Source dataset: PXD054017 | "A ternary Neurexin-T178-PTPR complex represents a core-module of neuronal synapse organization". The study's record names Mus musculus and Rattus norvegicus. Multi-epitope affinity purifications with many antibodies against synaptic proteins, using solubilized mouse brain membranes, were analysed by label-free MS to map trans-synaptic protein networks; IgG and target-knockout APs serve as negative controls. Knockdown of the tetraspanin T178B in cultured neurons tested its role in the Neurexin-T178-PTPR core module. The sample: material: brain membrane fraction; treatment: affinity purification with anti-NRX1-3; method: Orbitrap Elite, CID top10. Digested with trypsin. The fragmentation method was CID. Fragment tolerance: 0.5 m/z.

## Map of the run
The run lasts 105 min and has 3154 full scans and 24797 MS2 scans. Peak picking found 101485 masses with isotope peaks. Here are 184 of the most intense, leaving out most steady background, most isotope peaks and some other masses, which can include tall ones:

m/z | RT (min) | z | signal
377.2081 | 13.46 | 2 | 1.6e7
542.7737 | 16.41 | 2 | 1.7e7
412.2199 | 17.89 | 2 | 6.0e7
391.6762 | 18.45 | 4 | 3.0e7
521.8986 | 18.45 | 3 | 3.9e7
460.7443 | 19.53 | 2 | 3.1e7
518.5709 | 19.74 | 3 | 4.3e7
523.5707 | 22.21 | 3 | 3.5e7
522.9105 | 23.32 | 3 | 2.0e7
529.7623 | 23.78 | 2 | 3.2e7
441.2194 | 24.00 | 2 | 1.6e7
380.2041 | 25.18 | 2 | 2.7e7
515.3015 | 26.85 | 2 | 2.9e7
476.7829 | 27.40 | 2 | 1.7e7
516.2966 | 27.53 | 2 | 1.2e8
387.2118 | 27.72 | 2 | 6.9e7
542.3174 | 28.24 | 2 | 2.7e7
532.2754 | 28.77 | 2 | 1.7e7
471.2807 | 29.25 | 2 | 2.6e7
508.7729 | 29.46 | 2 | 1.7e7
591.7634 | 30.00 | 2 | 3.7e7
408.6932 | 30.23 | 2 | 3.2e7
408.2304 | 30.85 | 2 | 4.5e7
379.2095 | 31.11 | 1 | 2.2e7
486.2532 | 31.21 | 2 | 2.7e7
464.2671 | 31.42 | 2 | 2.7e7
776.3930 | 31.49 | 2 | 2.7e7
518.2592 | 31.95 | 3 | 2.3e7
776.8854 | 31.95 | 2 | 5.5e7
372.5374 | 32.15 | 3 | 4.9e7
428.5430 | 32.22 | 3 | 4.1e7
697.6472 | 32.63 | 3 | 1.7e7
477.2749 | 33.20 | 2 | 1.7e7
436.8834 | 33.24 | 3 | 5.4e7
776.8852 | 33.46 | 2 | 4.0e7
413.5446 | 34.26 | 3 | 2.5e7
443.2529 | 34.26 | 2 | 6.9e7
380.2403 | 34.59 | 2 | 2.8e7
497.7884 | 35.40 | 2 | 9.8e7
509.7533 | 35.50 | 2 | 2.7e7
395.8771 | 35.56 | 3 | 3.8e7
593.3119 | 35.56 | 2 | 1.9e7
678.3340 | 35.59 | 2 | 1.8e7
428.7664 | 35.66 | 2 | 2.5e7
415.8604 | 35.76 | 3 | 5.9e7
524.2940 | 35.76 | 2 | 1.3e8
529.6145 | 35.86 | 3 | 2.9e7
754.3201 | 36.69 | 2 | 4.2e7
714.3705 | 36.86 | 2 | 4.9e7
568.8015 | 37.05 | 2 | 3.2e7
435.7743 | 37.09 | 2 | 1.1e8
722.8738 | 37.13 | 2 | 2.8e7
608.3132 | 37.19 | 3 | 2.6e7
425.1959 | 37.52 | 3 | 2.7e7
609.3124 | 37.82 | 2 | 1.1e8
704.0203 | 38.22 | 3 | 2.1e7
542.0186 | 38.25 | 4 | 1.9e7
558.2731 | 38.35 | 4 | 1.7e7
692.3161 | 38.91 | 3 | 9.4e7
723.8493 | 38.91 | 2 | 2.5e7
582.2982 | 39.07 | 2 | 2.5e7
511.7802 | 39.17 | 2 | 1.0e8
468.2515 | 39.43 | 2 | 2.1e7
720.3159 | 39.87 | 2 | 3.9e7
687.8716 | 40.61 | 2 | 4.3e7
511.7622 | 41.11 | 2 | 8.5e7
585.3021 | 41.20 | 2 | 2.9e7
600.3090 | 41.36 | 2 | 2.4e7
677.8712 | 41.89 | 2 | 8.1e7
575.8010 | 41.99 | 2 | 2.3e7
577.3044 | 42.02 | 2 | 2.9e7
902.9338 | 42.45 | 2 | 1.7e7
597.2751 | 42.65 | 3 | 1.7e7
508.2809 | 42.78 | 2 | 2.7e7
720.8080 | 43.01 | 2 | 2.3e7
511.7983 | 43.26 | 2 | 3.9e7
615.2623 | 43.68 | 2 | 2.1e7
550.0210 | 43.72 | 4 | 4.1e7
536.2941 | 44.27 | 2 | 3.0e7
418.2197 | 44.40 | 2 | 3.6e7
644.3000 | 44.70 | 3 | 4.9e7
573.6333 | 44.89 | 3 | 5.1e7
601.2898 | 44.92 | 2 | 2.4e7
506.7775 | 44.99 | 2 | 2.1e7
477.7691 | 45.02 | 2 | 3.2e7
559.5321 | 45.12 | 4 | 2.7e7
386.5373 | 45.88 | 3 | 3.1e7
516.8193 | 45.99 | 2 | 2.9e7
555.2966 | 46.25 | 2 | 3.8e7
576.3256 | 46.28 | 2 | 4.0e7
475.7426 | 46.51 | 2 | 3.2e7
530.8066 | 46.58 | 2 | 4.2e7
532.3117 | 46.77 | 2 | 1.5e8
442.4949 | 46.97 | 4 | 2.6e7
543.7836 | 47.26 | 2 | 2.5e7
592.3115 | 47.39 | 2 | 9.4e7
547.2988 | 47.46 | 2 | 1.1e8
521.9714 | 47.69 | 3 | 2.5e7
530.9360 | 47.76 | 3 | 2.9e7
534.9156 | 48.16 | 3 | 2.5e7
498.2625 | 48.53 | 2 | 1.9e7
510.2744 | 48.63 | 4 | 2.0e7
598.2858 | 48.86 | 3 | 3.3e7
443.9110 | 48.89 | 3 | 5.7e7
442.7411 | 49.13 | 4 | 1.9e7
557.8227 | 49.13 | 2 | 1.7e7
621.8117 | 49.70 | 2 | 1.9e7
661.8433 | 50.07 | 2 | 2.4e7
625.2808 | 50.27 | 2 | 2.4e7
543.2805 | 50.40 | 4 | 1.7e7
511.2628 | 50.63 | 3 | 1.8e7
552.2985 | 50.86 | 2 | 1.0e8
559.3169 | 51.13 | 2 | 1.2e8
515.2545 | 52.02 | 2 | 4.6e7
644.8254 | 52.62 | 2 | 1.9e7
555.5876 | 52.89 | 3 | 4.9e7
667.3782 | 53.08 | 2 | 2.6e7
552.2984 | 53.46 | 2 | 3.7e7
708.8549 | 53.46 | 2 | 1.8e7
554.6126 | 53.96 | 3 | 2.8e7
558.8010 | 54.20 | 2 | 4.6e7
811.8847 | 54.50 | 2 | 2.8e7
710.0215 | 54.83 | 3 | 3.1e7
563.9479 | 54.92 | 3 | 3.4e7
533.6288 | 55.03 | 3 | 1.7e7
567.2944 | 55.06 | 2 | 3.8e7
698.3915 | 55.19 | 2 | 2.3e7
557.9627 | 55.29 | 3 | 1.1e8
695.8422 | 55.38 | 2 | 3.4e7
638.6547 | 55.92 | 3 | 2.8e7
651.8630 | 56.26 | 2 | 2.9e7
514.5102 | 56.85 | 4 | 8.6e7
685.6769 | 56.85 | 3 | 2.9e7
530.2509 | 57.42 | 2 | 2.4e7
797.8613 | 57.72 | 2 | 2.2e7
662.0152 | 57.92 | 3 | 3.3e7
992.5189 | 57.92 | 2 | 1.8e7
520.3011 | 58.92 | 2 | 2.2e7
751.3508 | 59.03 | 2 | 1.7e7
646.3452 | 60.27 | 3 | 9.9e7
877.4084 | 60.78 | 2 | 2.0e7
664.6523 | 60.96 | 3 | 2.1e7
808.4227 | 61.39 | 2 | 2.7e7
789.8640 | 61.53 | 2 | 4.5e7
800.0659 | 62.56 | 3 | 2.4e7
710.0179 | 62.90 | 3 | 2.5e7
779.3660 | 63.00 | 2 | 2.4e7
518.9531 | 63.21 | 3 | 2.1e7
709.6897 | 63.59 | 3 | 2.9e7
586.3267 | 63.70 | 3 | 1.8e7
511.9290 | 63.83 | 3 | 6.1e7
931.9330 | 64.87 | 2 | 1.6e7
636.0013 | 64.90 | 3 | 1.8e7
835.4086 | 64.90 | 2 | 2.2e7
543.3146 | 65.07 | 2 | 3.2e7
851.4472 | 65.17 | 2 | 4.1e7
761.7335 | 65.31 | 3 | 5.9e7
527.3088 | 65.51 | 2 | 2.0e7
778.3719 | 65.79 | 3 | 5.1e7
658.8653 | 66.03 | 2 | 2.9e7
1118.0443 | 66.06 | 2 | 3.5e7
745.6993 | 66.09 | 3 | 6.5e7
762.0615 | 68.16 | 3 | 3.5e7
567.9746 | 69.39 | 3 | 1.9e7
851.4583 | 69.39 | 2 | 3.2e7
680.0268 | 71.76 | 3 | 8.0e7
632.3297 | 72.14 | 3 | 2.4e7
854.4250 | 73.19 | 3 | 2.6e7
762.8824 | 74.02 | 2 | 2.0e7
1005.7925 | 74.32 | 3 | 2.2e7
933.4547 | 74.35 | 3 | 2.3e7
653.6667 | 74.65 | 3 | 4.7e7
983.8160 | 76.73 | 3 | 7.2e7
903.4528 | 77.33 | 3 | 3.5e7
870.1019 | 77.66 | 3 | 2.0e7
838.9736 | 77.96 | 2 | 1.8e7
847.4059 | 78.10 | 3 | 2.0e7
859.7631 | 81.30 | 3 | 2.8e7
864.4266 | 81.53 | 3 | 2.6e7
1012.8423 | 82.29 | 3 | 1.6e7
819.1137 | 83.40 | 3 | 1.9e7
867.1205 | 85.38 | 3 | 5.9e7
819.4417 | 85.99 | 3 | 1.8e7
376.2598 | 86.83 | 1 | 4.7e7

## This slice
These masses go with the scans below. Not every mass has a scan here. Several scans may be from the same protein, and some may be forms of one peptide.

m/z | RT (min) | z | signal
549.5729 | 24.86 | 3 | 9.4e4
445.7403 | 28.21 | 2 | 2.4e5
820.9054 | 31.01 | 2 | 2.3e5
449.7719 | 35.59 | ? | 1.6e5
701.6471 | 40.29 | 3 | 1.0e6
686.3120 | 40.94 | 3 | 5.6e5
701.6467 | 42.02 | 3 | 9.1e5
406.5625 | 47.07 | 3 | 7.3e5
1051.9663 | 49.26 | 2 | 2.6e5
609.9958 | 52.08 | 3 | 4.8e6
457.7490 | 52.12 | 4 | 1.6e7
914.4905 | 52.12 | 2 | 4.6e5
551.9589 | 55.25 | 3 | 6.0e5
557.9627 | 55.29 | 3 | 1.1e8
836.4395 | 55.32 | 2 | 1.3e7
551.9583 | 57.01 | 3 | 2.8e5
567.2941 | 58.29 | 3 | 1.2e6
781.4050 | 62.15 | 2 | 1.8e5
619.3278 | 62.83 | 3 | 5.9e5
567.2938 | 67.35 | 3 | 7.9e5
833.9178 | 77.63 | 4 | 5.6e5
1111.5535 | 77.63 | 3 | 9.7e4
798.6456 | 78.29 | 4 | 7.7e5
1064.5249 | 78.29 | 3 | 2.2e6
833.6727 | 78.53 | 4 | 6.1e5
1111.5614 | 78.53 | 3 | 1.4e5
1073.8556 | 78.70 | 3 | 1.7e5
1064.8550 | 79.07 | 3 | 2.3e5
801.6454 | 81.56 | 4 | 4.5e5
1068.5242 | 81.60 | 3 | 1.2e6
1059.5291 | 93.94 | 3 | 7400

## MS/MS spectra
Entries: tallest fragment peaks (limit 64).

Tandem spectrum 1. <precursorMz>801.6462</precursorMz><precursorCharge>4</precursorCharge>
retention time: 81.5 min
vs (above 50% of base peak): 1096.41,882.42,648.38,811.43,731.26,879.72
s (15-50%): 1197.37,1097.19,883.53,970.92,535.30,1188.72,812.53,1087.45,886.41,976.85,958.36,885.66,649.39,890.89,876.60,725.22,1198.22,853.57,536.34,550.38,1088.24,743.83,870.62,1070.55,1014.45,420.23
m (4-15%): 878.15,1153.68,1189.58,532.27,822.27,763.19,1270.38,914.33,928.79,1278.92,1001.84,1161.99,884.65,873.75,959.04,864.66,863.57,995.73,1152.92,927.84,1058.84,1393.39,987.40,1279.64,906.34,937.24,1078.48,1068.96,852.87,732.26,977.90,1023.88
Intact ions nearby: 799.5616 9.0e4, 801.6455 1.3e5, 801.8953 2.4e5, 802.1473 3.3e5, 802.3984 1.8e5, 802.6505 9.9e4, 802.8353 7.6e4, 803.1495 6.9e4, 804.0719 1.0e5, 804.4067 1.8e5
Peak labels: no ion series assigned
ID: none found

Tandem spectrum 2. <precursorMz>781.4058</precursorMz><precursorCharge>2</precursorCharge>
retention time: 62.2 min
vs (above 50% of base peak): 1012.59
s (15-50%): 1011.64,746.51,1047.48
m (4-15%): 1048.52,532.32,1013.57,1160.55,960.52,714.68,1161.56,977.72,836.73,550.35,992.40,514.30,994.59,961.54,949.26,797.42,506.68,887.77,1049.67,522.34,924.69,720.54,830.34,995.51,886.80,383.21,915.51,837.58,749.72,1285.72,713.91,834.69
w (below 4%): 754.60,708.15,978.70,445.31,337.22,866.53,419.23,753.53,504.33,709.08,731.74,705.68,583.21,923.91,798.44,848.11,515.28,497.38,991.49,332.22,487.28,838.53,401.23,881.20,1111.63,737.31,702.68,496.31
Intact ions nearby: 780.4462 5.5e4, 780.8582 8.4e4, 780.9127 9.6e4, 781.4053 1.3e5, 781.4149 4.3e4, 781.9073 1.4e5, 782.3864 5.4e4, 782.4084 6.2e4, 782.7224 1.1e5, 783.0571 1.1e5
Peak labels: y6 at 714.68 | y8 at 915.51 | y9 at 1012.59 | y10 at 1111.63 | y9-18 at 994.59 | b5-18 at 532.32 | b9-18 at 977.72 | a5 at 522.34 | b9-18 iso1 at 978.70 | y9 iso1 at 1013.57
ID: YLSSVPSNFIGHLQ
Estimated confidence: 99%

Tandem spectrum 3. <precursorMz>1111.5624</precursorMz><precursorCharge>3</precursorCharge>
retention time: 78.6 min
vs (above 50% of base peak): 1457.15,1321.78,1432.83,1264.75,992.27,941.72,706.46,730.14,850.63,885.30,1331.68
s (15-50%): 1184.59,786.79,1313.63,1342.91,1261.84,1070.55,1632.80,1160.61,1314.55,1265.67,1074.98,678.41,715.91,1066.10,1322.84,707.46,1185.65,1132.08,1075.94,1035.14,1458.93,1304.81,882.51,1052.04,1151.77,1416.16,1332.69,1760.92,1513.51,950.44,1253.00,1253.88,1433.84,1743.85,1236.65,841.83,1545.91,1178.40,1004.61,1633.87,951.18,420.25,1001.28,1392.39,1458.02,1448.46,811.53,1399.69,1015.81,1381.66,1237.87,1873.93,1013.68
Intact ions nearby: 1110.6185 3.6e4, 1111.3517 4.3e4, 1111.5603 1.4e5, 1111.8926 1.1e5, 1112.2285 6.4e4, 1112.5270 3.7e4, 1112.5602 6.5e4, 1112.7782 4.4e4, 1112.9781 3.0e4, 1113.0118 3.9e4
Peak labels: y3 at 420.25 | y6 at 811.53 | y7 at 882.51 | y8 at 1013.68 | y9 at 1070.55 | y10 at 1184.59 | y11 at 1331.68 | y12 at 1432.83 | y13 at 1545.91 | y14 at 1632.80 | y15 at 1760.92 | y16 at 1873.93 | y23^2 at 1313.63 | b6 at 706.46 | b9 at 1004.61 | b11 at 1264.75 | b12 at 1321.78 | b13 at 1458.93 | b13^2 at 730.14 | b14^2 at 786.79 | b15^2 at 850.63 | b17^2 at 950.44 | b18^2 at 1001.28 | b19^2 at 1074.98 | b20^2 at 1132.08 | b24^2 at 1342.91 | b25^2 at 1399.69 | b26^2 at 1457.15 | b27^2 at 1513.51 | y15-17 at 1743.85 | b17-18^2 at 941.72 | b18-18^2 at 992.27 | a11 at 1236.65 | y23-18^2 or b12-17 at 1304.81 | b6 iso1 at 707.46 | y10 iso1 at 1185.65 | b11 iso1 at 1265.67 | b12 iso1 at 1322.84 | y11 iso1 at 1332.69 | y12 iso1 at 1433.84 | y14 iso1 at 1633.87
ID: RYLSSVPSNFIGHLQSLTFNGMAYIDLC[Carbamidomethyl]K with an M+1 precursor
Estimated confidence: 40%
Could also be: RYLSSVPSNFIGHLQ[Deamidated]SLTFNGMAYIDLC[Carbamidomethyl]K 30%; RYLSSVPSNFIGHLQSLTFN[Deamidated]GMAYIDLC[Carbamidomethyl]K 25%
A deamidated peptide is hard to tell from a heavier isotope of the unmodified one.

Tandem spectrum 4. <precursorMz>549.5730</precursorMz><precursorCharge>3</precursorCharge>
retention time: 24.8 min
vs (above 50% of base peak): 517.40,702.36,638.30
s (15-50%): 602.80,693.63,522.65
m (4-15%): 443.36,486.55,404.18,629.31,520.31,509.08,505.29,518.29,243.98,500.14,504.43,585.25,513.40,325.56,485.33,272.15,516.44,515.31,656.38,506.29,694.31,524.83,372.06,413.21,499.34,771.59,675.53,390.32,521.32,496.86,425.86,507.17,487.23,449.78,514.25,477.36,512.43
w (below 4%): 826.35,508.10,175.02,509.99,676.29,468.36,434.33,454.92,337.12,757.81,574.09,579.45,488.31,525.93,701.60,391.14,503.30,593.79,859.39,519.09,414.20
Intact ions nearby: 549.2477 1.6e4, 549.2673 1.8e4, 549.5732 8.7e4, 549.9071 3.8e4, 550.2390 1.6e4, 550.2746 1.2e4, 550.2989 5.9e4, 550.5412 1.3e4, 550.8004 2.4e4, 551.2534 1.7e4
Peak labels: y1 at 175.02 | y3 at 413.21 | y5 at 585.25 | y6 at 656.38 | y9^2 at 486.55 | y11^2 at 602.80 | y12^2 at 638.30 | y13^2 at 702.36 | b2 at 243.98 | b3 at 372.06 | b4 at 443.36 | y12-18^2 at 629.31 | b10-18^2 at 522.65 | y13-18^2 or y13-17^2 at 693.63
ID: DQQAMTGQMAGDHTR
Estimated confidence: 99%

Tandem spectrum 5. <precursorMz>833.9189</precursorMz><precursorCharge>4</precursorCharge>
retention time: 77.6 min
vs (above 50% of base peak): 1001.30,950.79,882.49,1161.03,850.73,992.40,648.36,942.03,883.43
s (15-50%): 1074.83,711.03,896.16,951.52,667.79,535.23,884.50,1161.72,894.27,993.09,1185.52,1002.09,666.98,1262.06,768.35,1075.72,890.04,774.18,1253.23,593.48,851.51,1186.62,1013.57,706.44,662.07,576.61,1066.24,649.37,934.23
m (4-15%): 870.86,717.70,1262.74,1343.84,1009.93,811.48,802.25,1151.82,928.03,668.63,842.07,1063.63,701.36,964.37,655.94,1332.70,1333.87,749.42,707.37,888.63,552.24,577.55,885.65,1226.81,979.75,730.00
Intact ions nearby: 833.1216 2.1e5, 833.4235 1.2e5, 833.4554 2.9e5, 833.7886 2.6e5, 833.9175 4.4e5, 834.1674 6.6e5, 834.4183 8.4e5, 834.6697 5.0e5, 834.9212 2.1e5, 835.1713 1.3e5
Peak labels: y4 at 535.23 | y5 at 648.36 | y6 at 811.48 | y7 at 882.49 | y8 at 1013.57 | y10 at 1185.52 | y10^2 at 593.48 | y11 at 1332.70 | y11^2 at 666.98 | b6 at 706.44 | b13^2 at 730.00 | b15^2 at 850.73 | b16^2 at 894.27 | b17^2 at 950.79 | b18^2 at 1001.30 | b18^3 at 667.79 | b19^2 at 1074.83 | b21^2 at 1161.03 | b24^3 at 896.16 | b21^3 or y13^2 at 774.18 | b21-18^2 or b10 at 1151.82 | y5 iso1 at 649.37 | b6 iso1 at 707.37 | y7 iso1 at 883.43 | y10 iso1 at 1186.62 | y11 iso1 at 1333.87
ID: RYLSSVPSNFIGHLQSLTFN[Deamidated]GMAYIDLC[Carbamidomethyl]K
Estimated confidence: 90%

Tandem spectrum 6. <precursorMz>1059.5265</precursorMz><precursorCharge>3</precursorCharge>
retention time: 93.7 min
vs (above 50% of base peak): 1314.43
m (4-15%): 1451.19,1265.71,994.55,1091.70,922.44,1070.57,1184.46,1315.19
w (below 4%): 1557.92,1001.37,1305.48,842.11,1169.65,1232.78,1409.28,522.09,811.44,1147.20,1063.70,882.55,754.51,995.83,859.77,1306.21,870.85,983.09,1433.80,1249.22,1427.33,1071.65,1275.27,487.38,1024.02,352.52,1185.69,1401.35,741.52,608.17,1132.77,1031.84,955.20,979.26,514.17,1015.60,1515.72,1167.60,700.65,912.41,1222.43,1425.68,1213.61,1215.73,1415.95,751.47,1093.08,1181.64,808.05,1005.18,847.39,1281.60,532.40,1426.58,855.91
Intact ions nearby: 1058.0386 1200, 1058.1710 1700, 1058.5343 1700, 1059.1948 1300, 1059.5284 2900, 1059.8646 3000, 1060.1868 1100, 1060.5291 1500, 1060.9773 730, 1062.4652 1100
Peak labels: y6 at 811.44 | y7 at 882.55 | y9 at 1070.57 | y12 at 1433.80 | y21^2 at 1222.43 | y23^2 at 1314.43 | y26^2 at 1451.19 | y10-18 at 1167.60 | y9 iso1 at 1071.65
ID: YLSSVPSNFIGHLQSLTFN[Deamidated]GMAYIDLC[Carbamidomethyl]K
Estimated confidence: 70%

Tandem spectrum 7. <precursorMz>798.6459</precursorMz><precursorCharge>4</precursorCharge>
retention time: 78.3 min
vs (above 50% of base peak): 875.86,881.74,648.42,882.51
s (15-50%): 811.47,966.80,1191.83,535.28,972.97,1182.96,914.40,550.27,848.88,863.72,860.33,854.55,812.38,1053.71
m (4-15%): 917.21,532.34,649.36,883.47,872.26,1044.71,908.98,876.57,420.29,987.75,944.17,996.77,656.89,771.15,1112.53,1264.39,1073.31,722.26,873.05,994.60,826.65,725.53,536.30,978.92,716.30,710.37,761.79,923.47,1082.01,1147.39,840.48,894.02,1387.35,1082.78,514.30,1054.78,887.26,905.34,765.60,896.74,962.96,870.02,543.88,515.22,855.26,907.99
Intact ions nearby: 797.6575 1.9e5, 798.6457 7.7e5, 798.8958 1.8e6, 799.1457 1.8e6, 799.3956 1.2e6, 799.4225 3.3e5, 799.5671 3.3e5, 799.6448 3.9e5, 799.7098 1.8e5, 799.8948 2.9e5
Relative to scan 5, this peptide measures about 141.09 Da lighter. Shared peaks include scan 5's y4, y5, y6 and y7.
Peak labels: y3 at 420.29 | y4 at 535.28 | y5 at 648.42 | y6 at 811.47 | y7 at 882.51 | y9^2 at 543.88 | y23^3 at 881.74 | b5 at 550.27 | b18^2 at 996.77 | b19^2 at 1053.71 | b20^2 at 1082.01 | b5-18 at 532.34 | b16-18^2 at 863.72 | b18-18^2 at 987.75 | b19-18^2 at 1044.71 | b20-18^2 at 1073.31 | y4 iso1 at 536.30 | y5 iso1 at 649.36 | y6 iso1 at 812.38 | y7 iso1 at 883.47
ID: YLSSVPSNFIGHLQSLTFNGM[Oxidation]AYIDLC[Carbamidomethyl]K
Estimated confidence: 99%

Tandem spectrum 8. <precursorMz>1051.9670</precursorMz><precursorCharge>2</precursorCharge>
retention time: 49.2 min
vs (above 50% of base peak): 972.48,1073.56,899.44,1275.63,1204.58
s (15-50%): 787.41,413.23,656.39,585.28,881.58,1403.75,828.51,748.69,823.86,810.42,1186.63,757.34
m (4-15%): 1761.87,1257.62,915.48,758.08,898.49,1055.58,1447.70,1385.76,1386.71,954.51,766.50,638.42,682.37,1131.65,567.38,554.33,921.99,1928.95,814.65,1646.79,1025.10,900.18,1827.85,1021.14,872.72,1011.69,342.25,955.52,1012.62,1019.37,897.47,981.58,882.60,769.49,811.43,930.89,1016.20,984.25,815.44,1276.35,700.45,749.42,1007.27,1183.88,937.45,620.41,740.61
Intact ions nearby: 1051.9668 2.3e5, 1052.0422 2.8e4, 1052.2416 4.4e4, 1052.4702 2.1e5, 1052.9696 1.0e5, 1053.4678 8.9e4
Relative to scan 4, the neutral mass is about 456.22 Da heavier. The peaks in common include scan 4's y3, y5 and y6. Moved by the same mass, divided by the ion's charge: that scan's b2 to 700.45 (b6 here), b3 to 828.51 (b7 here), b4 to 899.44 (b8 here), y13^2 to 930.89 (y17^2 here).
Peak labels: y3 at 413.23 | y5 at 585.28 | y6 at 656.39 | y7 at 787.41 | y8 at 915.48 | y9 at 972.48 | y10 at 1073.56 | y11 at 1204.58 | y12 at 1275.63 | y13 at 1403.75 | y14^2 at 766.50 | y15 at 1646.79 | y15^2 at 823.86 | y16 at 1761.87 | y17^2 at 930.89 | y18^2 at 981.58 | b3 at 342.25 | b6 at 700.45 | b7 at 828.51 | b8 at 899.44 | b10 at 1131.65 | b13 at 1447.70 | b17 at 1827.85 | b18 at 1928.95 | y5-18 at 567.38 | y7-18 at 769.49 | y8-18 at 897.47 | y8-17 at 898.49 | y9-18 at 954.51 | y10-18 at 1055.58 | y11-18 at 1186.63 | y12-18 at 1257.62 | y13-18 at 1385.76 | y14-18^2 at 757.34 | y17-18^2 at 921.99 | b5-18 at 554.33 | b6-18 at 682.37 | b7-18 at 810.42 | y16^2 or b8-18 at 881.58 | y13-18 iso1 at 1386.71
ID: [Formyl]-LTVDDQQAMTGQMAGDHTR
Estimated confidence: 80%
Could also be: LT[Formyl]VDDQQAMTGQMAGDHTR 5%
These differ only in where the modification sits.

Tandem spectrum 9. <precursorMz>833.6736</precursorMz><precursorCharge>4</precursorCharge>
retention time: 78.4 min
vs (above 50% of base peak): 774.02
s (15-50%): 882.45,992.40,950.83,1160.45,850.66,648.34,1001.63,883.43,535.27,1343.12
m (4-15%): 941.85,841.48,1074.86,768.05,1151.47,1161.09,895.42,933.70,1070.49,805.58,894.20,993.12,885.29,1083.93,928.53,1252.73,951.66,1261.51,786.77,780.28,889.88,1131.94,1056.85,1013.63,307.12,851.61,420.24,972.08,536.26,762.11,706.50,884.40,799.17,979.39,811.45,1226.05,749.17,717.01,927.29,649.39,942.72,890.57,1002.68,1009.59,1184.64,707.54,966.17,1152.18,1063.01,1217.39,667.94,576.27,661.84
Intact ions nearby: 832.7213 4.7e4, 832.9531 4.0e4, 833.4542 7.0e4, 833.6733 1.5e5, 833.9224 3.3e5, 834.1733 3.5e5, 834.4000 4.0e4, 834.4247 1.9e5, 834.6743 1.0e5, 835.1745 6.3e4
Relative to scan 5, this peptide measures about 0.98 Da lighter. Recurring here: scan 5's b16^2, b17^2, b19^2, y4, y5, y6, y7 and y8.
Peak labels: y2 at 307.12 | y3 at 420.24 | y4 at 535.27 | y5 at 648.34 | y6 at 811.45 | y7 at 882.45 | y8 at 1013.63 | y9 at 1070.49 | y10 at 1184.64 | b6 at 706.50 | b8 at 890.57 | b10^2 at 576.27 | b14^2 at 786.77 | b15^2 at 850.66 | b16^2 at 894.20 | b17^2 at 950.83 | b19^2 at 1074.86 | b21^2 at 1160.45 | b21^3 at 774.02 | b23^2 at 1261.51 | b24^2 at 1343.12 | b24^3 at 895.42 | y16-18^2 at 928.53 | b15-18^2 or b23^3 at 841.48 | b18-18^2 or b18-17^2 at 992.40 | y4 iso1 at 536.26 | y5 iso1 at 649.39 | y7 iso1 at 883.43
ID: RYLSSVPSNFIGHLQSLTFNGMAYIDLC[Carbamidomethyl]K
Estimated confidence: 99%

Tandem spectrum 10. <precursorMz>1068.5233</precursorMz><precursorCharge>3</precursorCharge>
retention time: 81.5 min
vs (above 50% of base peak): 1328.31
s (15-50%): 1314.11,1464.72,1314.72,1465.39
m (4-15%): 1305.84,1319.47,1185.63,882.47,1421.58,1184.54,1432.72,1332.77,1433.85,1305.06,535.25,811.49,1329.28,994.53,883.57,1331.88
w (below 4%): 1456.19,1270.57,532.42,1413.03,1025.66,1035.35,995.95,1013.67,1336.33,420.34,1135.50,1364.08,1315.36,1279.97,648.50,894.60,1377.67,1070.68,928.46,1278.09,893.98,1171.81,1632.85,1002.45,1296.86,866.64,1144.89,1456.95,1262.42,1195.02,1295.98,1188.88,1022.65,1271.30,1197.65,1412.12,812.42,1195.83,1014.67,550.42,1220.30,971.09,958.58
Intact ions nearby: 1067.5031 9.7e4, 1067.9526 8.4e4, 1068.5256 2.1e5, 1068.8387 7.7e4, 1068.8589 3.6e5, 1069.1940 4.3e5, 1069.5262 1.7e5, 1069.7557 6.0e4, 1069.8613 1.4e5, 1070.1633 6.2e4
Peak labels: no ion series assigned
ID: not identified

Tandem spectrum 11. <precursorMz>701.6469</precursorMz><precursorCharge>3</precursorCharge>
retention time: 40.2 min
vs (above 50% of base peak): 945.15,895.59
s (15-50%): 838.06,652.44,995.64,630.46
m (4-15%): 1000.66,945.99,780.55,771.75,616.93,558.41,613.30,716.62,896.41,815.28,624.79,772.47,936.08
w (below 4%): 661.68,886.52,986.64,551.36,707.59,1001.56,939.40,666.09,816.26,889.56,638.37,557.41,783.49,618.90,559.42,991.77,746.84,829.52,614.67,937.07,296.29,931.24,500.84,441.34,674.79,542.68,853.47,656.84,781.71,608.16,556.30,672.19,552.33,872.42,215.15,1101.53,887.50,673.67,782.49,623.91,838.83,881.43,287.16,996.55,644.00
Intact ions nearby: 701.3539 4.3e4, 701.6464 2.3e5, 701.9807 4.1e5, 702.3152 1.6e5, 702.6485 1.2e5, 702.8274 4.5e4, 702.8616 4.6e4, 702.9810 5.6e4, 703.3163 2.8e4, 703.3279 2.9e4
Peak labels: y5 at 613.30 | y7 at 815.28 | y9 at 1000.66 | y10^2 at 551.36 | y11^2 at 616.93 | y12^2 at 652.44 | y13^2 at 716.62 | y14^2 at 780.55 | y15^2 at 838.06 | y16^2 at 895.59 | y17^2 at 945.15 | y17^3 at 630.46 | y18^2 at 995.64 | y7 iso1 at 816.26 | y9 iso1 at 1001.56
ID: LTVDDQQAMTGQMAGDHT[Formyl]R
Estimated confidence: 85%

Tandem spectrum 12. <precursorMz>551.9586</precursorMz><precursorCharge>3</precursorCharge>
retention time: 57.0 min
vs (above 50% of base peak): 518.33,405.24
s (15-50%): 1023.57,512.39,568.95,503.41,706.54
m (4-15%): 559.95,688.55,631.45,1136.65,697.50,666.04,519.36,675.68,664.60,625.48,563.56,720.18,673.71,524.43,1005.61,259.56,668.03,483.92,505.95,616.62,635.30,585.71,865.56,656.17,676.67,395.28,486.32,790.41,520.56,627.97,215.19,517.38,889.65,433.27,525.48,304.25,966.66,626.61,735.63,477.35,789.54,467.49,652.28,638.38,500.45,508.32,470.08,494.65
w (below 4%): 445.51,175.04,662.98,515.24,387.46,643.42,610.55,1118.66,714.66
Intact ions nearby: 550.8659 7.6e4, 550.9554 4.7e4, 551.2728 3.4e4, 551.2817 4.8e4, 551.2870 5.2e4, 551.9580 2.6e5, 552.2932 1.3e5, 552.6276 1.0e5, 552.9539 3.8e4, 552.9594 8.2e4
Peak labels: y2 at 304.25 | y3 at 405.24 | y4 at 518.33 | y5 at 631.45 | y6 at 688.55 | y7 at 789.54 | y7^2 at 395.28 | y12^2 at 706.54 | b7 at 865.56 | b7^2 at 433.27 | b8 at 966.66 | b8^2 at 483.92 | b9 at 1023.57 | b9^2 at 512.39 | b10 at 1136.65 | b10^2 at 568.95 | b11^2 at 625.48 | b12^2 at 675.68 | y12-18^2 at 697.50 | b9-18^2 at 503.41 | b10-18 at 1118.66 | b10-18^2 at 559.95 | a2 at 215.19 | y4 iso1 at 519.36
ID: LEFHNIE[Dehydrated]TGIITER
Estimated confidence: 75%
Could also be: LE[Dehydrated]FHNIETGIITER 5%
These differ only in where the modification sits.

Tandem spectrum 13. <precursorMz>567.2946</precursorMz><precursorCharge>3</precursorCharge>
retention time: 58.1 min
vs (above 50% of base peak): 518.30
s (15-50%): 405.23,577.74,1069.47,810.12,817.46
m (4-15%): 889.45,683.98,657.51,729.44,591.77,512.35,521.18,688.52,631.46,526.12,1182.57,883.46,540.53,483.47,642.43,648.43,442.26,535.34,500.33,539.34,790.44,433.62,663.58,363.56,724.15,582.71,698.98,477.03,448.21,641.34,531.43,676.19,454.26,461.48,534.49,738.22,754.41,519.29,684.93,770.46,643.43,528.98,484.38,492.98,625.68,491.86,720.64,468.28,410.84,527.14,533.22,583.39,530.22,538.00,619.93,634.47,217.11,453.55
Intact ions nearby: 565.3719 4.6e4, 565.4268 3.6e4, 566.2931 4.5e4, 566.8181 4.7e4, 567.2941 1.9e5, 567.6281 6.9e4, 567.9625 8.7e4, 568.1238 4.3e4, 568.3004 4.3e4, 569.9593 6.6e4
Peak labels: y3 at 405.23 | y4 at 518.30 | y5 at 631.46 | y6 at 688.52 | y7 at 817.46 | y12^2 at 729.44 | b5 at 641.34 | b6 at 754.41 | b7 at 883.46 | b7^2 at 442.26 | b9 at 1069.47 | b9^2 at 535.34 | b10 at 1182.57 | b10^2 at 591.77 | b11^2 at 648.43 | b12^2 at 698.98 | y4-18 at 500.33 | y4 iso1 at 519.29
ID: LEFHNIET[Formyl]GIITER
Estimated confidence: 90%

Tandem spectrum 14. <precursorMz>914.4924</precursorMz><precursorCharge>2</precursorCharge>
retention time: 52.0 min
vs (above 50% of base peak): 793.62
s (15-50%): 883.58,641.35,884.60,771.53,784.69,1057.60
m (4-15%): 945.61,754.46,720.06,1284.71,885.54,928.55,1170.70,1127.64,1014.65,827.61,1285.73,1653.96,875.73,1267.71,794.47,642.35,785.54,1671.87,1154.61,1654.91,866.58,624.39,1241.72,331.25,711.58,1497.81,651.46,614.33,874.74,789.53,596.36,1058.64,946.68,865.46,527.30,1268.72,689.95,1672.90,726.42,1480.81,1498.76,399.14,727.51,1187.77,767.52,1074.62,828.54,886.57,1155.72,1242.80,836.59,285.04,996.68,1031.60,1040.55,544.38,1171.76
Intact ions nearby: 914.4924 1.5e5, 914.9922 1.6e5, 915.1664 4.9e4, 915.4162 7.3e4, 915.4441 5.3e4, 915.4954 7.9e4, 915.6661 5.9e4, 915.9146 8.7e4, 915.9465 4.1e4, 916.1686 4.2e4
Relative to scan 13, the neutral mass is about 128.11 Da heavier. Recurring here: scan 13's b5, b6 and b7. Moved by the same mass, divided by the ion's charge: scan 13's y7 to 945.61 (y8 here), y12^2 to 793.62 (y13^2 here).
Peak labels: y2 at 331.25 | y8 at 945.61 | y9 at 1074.62 | y10 at 1187.77 | y11^2 at 651.46 | y12^2 at 720.06 | y13^2 at 793.62 | b4 at 527.30 | b5 at 641.35 | b6 at 754.46 | b7 at 883.58 | b10 at 1154.61 | b11 at 1267.71 | b13 at 1497.81 | b14 at 1653.96 | y4-17 at 544.38 | y8-17 at 928.55 | y9-17 at 1057.60 | y10-17 at 1170.70 | y11-17 at 1284.71 | y13-18^2 at 784.69 | b5-17 at 624.39 | b7-18 at 865.46 | b7-17 at 866.58 | b13-17 at 1480.81 | a6 at 726.42 | b14^2 or y7-17 at 827.61 | b5 iso1 at 642.35 | y8 iso1 at 946.68 | y9-17 iso1 at 1058.64 | b10 iso1 at 1155.72 | y10-17 iso1 at 1171.76 | b11 iso1 at 1268.72 | y11-17 iso1 at 1285.73 | b13 iso1 at 1498.76 | b14 iso1 at 1654.91
ID: LEFHNIETGIITERR
Estimated confidence: 99%

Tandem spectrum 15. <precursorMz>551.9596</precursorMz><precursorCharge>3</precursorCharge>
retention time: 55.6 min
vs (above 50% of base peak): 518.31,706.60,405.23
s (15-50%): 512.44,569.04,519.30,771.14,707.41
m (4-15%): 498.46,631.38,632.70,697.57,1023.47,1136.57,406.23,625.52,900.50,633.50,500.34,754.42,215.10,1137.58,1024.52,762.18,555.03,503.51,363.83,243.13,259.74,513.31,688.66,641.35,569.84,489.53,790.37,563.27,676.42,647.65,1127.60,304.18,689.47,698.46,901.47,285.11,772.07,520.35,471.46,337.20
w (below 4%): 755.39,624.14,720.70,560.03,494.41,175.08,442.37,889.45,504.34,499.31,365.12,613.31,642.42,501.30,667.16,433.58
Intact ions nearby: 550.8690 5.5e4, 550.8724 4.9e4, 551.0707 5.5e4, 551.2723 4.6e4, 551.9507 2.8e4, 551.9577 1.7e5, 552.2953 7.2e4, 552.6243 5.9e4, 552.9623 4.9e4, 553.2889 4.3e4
Against scan 13, this peptide measures about 46.00 Da lighter. The peaks in common include scan 13's b5, b6, y3, y4 and y5. Shifted by that mass, divided by the ion's charge: that scan's b9 to 1023.47, b9^2 to 512.44, b10 to 1136.57, b10^2 to 569.04, b11^2 to 625.52.
Peak labels: y1 at 175.08 | y2 at 304.18 | y3 at 405.23 | y4 at 518.31 | y4^2 at 259.74 | y5 at 631.38 | y8 at 900.50 | y10 at 1127.60 | y11^2 at 632.70 | y12^2 at 706.60 | y13^2 at 771.14 | b2 at 243.13 | b5 at 641.35 | b6 at 754.42 | b9 at 1023.47 | b9^2 at 512.44 | b10 at 1136.57 | b10^2 at 569.04 | b11^2 at 625.52 | y4-18 at 500.34 | y9-18^2 at 498.46 | y12-18^2 at 697.57 | a2 at 215.10 | y3 iso1 at 406.23 | y4 iso1 at 519.30 | b5 iso1 at 642.42 | b6 iso1 at 755.39 | y8 iso1 at 901.47 | b9 iso1 at 1024.52 | b10 iso1 at 1137.58
ID: LEFHNIET[Dehydrated]GIITER
Estimated confidence: 60%
Could also be: LEFHNIE[Dehydrated]TGIITER 30%
These differ only in where the modification sits.

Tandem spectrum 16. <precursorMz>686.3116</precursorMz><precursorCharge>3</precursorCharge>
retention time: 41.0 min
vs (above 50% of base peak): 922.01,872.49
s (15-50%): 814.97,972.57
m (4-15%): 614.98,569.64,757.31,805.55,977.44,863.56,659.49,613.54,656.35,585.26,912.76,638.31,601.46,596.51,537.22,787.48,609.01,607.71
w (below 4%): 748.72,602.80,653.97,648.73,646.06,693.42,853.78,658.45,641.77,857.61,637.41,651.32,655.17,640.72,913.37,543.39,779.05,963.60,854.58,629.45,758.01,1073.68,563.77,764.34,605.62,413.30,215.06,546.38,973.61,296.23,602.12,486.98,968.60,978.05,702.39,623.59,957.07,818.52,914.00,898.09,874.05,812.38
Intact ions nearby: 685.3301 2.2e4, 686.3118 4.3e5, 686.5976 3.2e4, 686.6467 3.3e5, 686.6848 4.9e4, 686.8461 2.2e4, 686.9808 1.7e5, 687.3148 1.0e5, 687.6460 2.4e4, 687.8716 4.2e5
Compared with scan 11, the neutral mass is about 46.01 Da lighter. Moved by the same mass, divided by the ion's charge: that scan's y15^2 to 814.97, y16^2 to 872.49, y17^2 to 922.01, y17^3 to 614.98.
Peak labels: y3 at 413.30 | y5 at 585.26 | y6 at 656.35 | y7 at 787.48 | y9^2 at 486.98 | y11^2 at 602.80 | y15^2 at 814.97 | y16^2 at 872.49 | y17^2 at 922.01 | y17^3 at 614.98 | b3-18 at 296.23 | b7-18 at 764.34 | y18^2 or y9 at 972.57
ID: LTVDD[Dehydrated]QQAMTGQMAGDHTR
Estimated confidence: 60%

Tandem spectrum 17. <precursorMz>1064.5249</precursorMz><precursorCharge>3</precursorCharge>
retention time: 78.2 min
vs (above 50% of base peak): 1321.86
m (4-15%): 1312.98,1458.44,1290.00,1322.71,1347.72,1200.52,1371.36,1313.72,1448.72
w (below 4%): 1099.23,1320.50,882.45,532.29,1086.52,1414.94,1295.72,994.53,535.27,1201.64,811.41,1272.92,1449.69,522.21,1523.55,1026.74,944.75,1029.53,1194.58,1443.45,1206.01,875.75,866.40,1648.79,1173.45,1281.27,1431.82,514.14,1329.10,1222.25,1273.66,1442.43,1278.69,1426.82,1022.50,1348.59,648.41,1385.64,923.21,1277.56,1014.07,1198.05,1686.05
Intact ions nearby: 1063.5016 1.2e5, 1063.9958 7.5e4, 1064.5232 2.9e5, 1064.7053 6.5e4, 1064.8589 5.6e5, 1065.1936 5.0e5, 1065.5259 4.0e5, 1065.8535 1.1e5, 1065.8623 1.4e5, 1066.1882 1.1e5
The same neutral mass as scan 7, in a different charge state and at about the same time. The peaks in common include scan 7's y4, y6 and y7.
Peak labels: y4 at 535.27 | y6 at 811.41 | y7 at 882.45 | y9 at 1086.52 | y10 at 1200.52 | y11 at 1347.72 | y12 at 1448.72 | y14 at 1648.79 | y19^2 at 1099.23 | y23^2 at 1321.86 | y24^2 at 1371.36 | y25^2 at 1414.94 | y26^2 at 1458.44 | b5-18 at 532.29 | y23-18^2 or y23-17^2 at 1312.98 | y10 iso1 at 1201.64 | y11 iso1 at 1348.59 | y12 iso1 at 1449.69
ID: YLSSVPSNFIGHLQSLTFNGM[Oxidation]AYIDLC[Carbamidomethyl]K
Estimated confidence: 99%

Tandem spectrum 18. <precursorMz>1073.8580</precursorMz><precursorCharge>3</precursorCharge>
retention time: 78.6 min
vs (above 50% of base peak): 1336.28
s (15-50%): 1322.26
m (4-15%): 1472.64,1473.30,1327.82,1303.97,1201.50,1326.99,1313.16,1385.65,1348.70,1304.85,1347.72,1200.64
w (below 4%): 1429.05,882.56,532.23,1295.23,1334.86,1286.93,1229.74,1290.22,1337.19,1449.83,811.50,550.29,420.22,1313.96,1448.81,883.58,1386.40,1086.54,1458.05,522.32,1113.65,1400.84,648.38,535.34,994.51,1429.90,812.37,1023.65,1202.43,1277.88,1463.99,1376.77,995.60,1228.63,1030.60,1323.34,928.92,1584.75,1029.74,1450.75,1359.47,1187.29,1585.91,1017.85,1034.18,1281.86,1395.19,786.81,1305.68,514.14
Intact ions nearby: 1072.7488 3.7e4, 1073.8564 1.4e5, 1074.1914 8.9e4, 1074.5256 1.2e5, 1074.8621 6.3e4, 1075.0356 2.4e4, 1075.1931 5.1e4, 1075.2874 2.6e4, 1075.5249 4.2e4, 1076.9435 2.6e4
Relative to scan 7, this peptide measures about 28.00 Da heavier. Shared peaks include that scan's b5, y3, y4, y5, y6 and y7.
Peak labels: y3 at 420.22 | y4 at 535.34 | y5 at 648.38 | y6 at 811.50 | y7 at 882.56 | y9 at 1086.54 | y10 at 1200.64 | y11 at 1347.72 | y12 at 1448.81 | y21^2 at 1229.74 | y25^2 at 1429.05 | y26^2 at 1472.64 | b5 at 550.29 | b9 at 1023.65 | b23^2 at 1286.93 | b25^2 at 1400.84 | y7 iso1 at 883.58 | y11 iso1 at 1348.70 | y12 iso1 at 1449.83
ID: YLSSVPS[Formyl]NFIGHLQSLTFNGM[Oxidation]AYIDLC[Carbamidomethyl]K
Estimated confidence: 60%
Could also be: YLSSVPSNFIGHLQS[Formyl]LTFNGM[Oxidation]AYIDLC[Carbamidomethyl]K 15%
These differ only in where the modification sits.

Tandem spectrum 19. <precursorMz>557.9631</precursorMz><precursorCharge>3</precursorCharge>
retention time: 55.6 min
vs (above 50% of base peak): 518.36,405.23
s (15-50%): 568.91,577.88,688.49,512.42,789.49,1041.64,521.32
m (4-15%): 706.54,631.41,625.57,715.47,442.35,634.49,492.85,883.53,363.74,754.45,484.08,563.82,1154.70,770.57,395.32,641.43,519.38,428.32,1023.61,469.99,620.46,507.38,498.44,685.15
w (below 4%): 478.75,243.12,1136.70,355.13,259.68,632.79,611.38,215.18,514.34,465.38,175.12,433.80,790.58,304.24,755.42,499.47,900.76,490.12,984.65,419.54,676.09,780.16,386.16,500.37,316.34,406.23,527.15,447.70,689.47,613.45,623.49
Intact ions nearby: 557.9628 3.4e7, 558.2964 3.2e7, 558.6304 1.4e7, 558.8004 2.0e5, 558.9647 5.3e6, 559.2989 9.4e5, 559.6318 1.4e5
Relative to scan 13, the neutral mass is about 27.99 Da lighter. Shared peaks include that scan's b5, b6, b7, b7^2, y3, y4, y5 and y6. Moved by the same mass, divided by the ion's charge: scan 13's b9 to 1041.64, b9^2 to 521.32, b10 to 1154.70, b10^2 to 577.88, b11^2 to 634.49.
Peak labels: y1 at 175.12 | y2 at 304.24 | y3 at 405.23 | y4 at 518.36 | y4^2 at 259.68 | y5 at 631.41 | y6 at 688.49 | y7 at 789.49 | y7^2 at 395.32 | y12^2 at 715.47 | y13^2 at 780.16 | b2 at 243.12 | b5 at 641.43 | b6 at 754.45 | b7 at 883.53 | b7^2 at 442.35 | b8 at 984.65 | b8^2 at 492.85 | b9 at 1041.64 | b9^2 at 521.32 | b10 at 1154.70 | b10^2 at 577.88 | b11^2 at 634.49 | b12^2 at 685.15 | y9-18^2 at 507.38 | y12-18^2 at 706.54 | b8-18^2 at 484.08 | b9-18 at 1023.61 | b9-18^2 at 512.42 | b10-18 at 1136.70 | b10-18^2 at 568.91 | b11-18^2 at 625.57 | a2 at 215.18 | y3 iso1 at 406.23 | y4 iso1 at 519.38 | y6 iso1 at 689.47 | b6 iso1 at 755.42 | y7 iso1 at 790.58
ID: LEFHNIETGIITER
Estimated confidence: 99%

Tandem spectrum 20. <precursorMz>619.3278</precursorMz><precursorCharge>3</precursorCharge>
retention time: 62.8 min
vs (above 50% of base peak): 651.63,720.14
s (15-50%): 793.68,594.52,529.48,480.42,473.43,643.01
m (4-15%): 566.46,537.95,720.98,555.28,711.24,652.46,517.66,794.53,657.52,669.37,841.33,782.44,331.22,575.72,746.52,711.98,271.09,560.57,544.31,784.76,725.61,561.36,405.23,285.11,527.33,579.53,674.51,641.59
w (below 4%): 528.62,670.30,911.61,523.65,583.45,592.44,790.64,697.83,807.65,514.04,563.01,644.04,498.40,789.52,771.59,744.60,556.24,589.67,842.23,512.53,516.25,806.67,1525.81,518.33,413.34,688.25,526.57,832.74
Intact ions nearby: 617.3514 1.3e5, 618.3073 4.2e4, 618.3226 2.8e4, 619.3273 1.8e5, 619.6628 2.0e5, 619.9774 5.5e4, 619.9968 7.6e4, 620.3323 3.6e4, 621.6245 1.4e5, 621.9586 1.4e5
Compared with scan 14, this peptide measures about 27.99 Da heavier. The peaks in common include scan 14's y2, y11^2, y12^2 and y13^2. Moved by the same mass: scan 14's b4 to 555.28, b5 to 669.37, b6 to 782.44, b13 to 1525.81.
Peak labels: y2 at 331.22 | y5 at 674.51 | y8^2 at 473.43 | y9^2 at 537.95 | y10^2 at 594.52 | y11^2 at 651.63 | y12^2 at 720.14 | y12^3 at 480.42 | y13^2 at 793.68 | b2 at 271.09 | b4 at 555.28 | b5 at 669.37 | b6 at 782.44 | b13 at 1525.81 | y4-17 at 544.31 | y14-18^3 at 566.46 | y13^3 or y9-17^2 at 529.48 | y12-18^2 or y12-17^2 at 711.24 | b4 iso1 at 556.24
ID: [Formyl]-LEFHNIETGIITERR
Estimated confidence: 85%

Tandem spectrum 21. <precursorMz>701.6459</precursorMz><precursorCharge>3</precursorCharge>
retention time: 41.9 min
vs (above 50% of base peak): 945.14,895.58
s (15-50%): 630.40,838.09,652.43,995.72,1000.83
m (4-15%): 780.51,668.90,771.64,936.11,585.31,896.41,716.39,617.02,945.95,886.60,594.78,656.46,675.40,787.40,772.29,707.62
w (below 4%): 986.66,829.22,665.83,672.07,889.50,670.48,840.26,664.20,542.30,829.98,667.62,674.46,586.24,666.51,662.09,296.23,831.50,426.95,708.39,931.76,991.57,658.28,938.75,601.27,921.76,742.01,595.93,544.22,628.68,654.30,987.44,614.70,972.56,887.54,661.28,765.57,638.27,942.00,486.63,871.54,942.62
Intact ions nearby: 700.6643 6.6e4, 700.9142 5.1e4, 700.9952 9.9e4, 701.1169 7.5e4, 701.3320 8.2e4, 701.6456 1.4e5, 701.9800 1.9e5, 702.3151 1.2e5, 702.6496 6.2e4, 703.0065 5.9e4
Same precursor as scan 11, but 2 min later. A modification may sit on another residue here, which would move the fragments between the two sites. The peaks in common include scan 11's y12^2, y14^2, y15^2, y16^2, y17^2, y17^3 and y18^2.
Peak labels: y5 at 585.31 | y6 at 656.46 | y7 at 787.40 | y9 at 972.56 | y12^2 at 652.43 | y14^2 at 780.51 | y15^2 at 838.09 | y16^2 at 895.58 | y17^2 at 945.14 | y17^3 at 630.40 | y18^2 at 995.72 | b5 at 544.22 | b8 at 871.54 | y14-18^2 at 771.64 | y17-18^2 at 936.11 | b3-18 at 296.23 | b6-18 at 654.30 | y5 iso1 at 586.24
ID: LTVDDQQAMT[Formyl]GQMAGDHTR
Estimated confidence: 85%

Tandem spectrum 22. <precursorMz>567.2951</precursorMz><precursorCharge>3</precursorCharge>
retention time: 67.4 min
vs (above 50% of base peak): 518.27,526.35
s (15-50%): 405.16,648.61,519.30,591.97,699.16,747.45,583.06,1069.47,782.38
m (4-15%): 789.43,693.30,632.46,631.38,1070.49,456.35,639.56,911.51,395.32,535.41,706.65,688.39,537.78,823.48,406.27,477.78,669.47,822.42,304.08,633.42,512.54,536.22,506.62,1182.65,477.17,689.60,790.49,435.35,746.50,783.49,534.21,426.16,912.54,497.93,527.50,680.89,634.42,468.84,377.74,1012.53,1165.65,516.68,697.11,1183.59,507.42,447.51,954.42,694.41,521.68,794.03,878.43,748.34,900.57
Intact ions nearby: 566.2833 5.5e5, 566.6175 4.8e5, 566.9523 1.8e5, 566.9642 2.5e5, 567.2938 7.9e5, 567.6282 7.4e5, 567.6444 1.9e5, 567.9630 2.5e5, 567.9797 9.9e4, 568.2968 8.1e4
Peak labels: no ion series assigned
ID: unidentified

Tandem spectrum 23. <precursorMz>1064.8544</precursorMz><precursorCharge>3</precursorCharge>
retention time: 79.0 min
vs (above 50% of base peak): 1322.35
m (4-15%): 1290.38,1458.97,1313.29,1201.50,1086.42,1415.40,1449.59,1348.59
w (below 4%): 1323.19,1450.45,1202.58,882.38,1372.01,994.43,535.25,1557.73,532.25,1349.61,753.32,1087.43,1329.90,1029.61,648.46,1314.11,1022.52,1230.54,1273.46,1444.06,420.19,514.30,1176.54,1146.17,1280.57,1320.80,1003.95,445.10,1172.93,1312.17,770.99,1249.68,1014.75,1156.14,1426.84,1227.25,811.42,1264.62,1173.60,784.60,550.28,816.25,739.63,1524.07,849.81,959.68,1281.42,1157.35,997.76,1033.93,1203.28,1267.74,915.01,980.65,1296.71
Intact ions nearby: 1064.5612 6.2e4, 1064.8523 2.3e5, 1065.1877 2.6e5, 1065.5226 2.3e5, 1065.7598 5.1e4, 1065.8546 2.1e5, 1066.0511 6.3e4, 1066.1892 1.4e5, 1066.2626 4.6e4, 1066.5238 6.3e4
Compared with scan 7, this peptide measures about 0.99 Da heavier. Recurring here: that scan's y4, y5 and y7.
Peak labels: y4 at 535.25 | y5 at 648.46 | y7 at 882.38 | y8 at 1029.61 | y9 at 1086.42 | y10 at 1201.50 | y11 at 1348.59 | y12 at 1449.59 | y23^2 at 1322.35 | y25^2 at 1415.40 | y26^2 at 1458.97 | b24^2 at 1329.90 | y23-18^2 at 1313.29 | b5-18 at 532.25 | y9 iso1 at 1087.43 | y10 iso1 at 1202.58 | y11 iso1 at 1349.61 | y12 iso1 at 1450.45
ID: YLSSVPSNFIGHLQSLTFN[Deamidated]GM[Oxidation]AYIDLC[Carbamidomethyl]K
Estimated confidence: 95%

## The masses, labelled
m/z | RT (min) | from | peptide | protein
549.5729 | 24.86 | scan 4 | DQQAMTGQMAGDHTR | Nrxn1
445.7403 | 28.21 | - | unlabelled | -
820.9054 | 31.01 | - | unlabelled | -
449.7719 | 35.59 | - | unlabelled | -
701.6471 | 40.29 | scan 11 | LTVDDQQAMTGQMAGDHT[Formyl]R | Nrxn1
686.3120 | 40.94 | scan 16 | LTVDD[Dehydrated]QQAMTGQMAGDHTR (uncertain) | Nrxn1, if the peptide is right
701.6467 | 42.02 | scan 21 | LTVDDQQAMT[Formyl]GQMAGDHTR | Nrxn1
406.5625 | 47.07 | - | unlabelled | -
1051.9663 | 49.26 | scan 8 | [Formyl]-LTVDDQQAMTGQMAGDHTR (site uncertain) | Nrxn1
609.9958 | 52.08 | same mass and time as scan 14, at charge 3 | LEFHNIETGIITERR | Nrxn1
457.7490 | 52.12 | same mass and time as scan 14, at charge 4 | LEFHNIETGIITERR | Nrxn1
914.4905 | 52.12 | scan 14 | LEFHNIETGIITERR | Nrxn1
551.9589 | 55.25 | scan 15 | LEFHNIET[Dehydrated]GIITER (site uncertain) | Nrxn1
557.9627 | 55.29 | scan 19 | LEFHNIETGIITER | Nrxn1
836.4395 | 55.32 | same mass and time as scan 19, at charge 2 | LEFHNIETGIITER | Nrxn1
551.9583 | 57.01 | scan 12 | LEFHNIE[Dehydrated]TGIITER (site uncertain) | Nrxn1
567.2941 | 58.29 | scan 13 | LEFHNIET[Formyl]GIITER | Nrxn1
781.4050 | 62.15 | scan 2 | YLSSVPSNFIGHLQ | Nrxn1
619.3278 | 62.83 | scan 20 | [Formyl]-LEFHNIETGIITERR | Nrxn1
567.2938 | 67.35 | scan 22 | unlabelled | -
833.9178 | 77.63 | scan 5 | RYLSSVPSNFIGHLQSLTFN[Deamidated]GMAYIDLC[Carbamidomethyl]K | Nrxn1
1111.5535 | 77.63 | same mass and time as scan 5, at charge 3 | RYLSSVPSNFIGHLQSLTFN[Deamidated]GMAYIDLC[Carbamidomethyl]K | Nrxn1
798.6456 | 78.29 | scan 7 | YLSSVPSNFIGHLQSLTFNGM[Oxidation]AYIDLC[Carbamidomethyl]K | Nrxn1
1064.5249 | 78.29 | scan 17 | YLSSVPSNFIGHLQSLTFNGM[Oxidation]AYIDLC[Carbamidomethyl]K | Nrxn1
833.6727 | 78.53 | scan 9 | RYLSSVPSNFIGHLQSLTFNGMAYIDLC[Carbamidomethyl]K | Nrxn1
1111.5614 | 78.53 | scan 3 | RYLSSVPSNFIGHLQSLTFNGMAYIDLC[Carbamidomethyl]K with an M+1 precursor (uncertain) | Nrxn1
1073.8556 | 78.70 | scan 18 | YLSSVPS[Formyl]NFIGHLQSLTFNGM[Oxidation]AYIDLC[Carbamidomethyl]K (uncertain) | Nrxn1, if the peptide is right
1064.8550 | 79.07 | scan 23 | YLSSVPSNFIGHLQSLTFN[Deamidated]GM[Oxidation]AYIDLC[Carbamidomethyl]K | Nrxn1
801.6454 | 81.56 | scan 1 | unlabelled | -
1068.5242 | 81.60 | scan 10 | unlabelled | -
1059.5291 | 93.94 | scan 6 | YLSSVPSNFIGHLQSLTFN[Deamidated]GMAYIDLC[Carbamidomethyl]K (uncertain) | Nrxn1, if the peptide is right

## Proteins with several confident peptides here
- Scans 2, 3, 4, 5, 7, 8, 9, 11, 12, 13, 14, 15, 17, 19, 20, 21 and 23: 7 peptides of Neurexin-1 (Nrxn1, Q9CS84). These scans cover residues 830-891 of its 1514 residues. Scans 6, 16 and 18 may belong here too.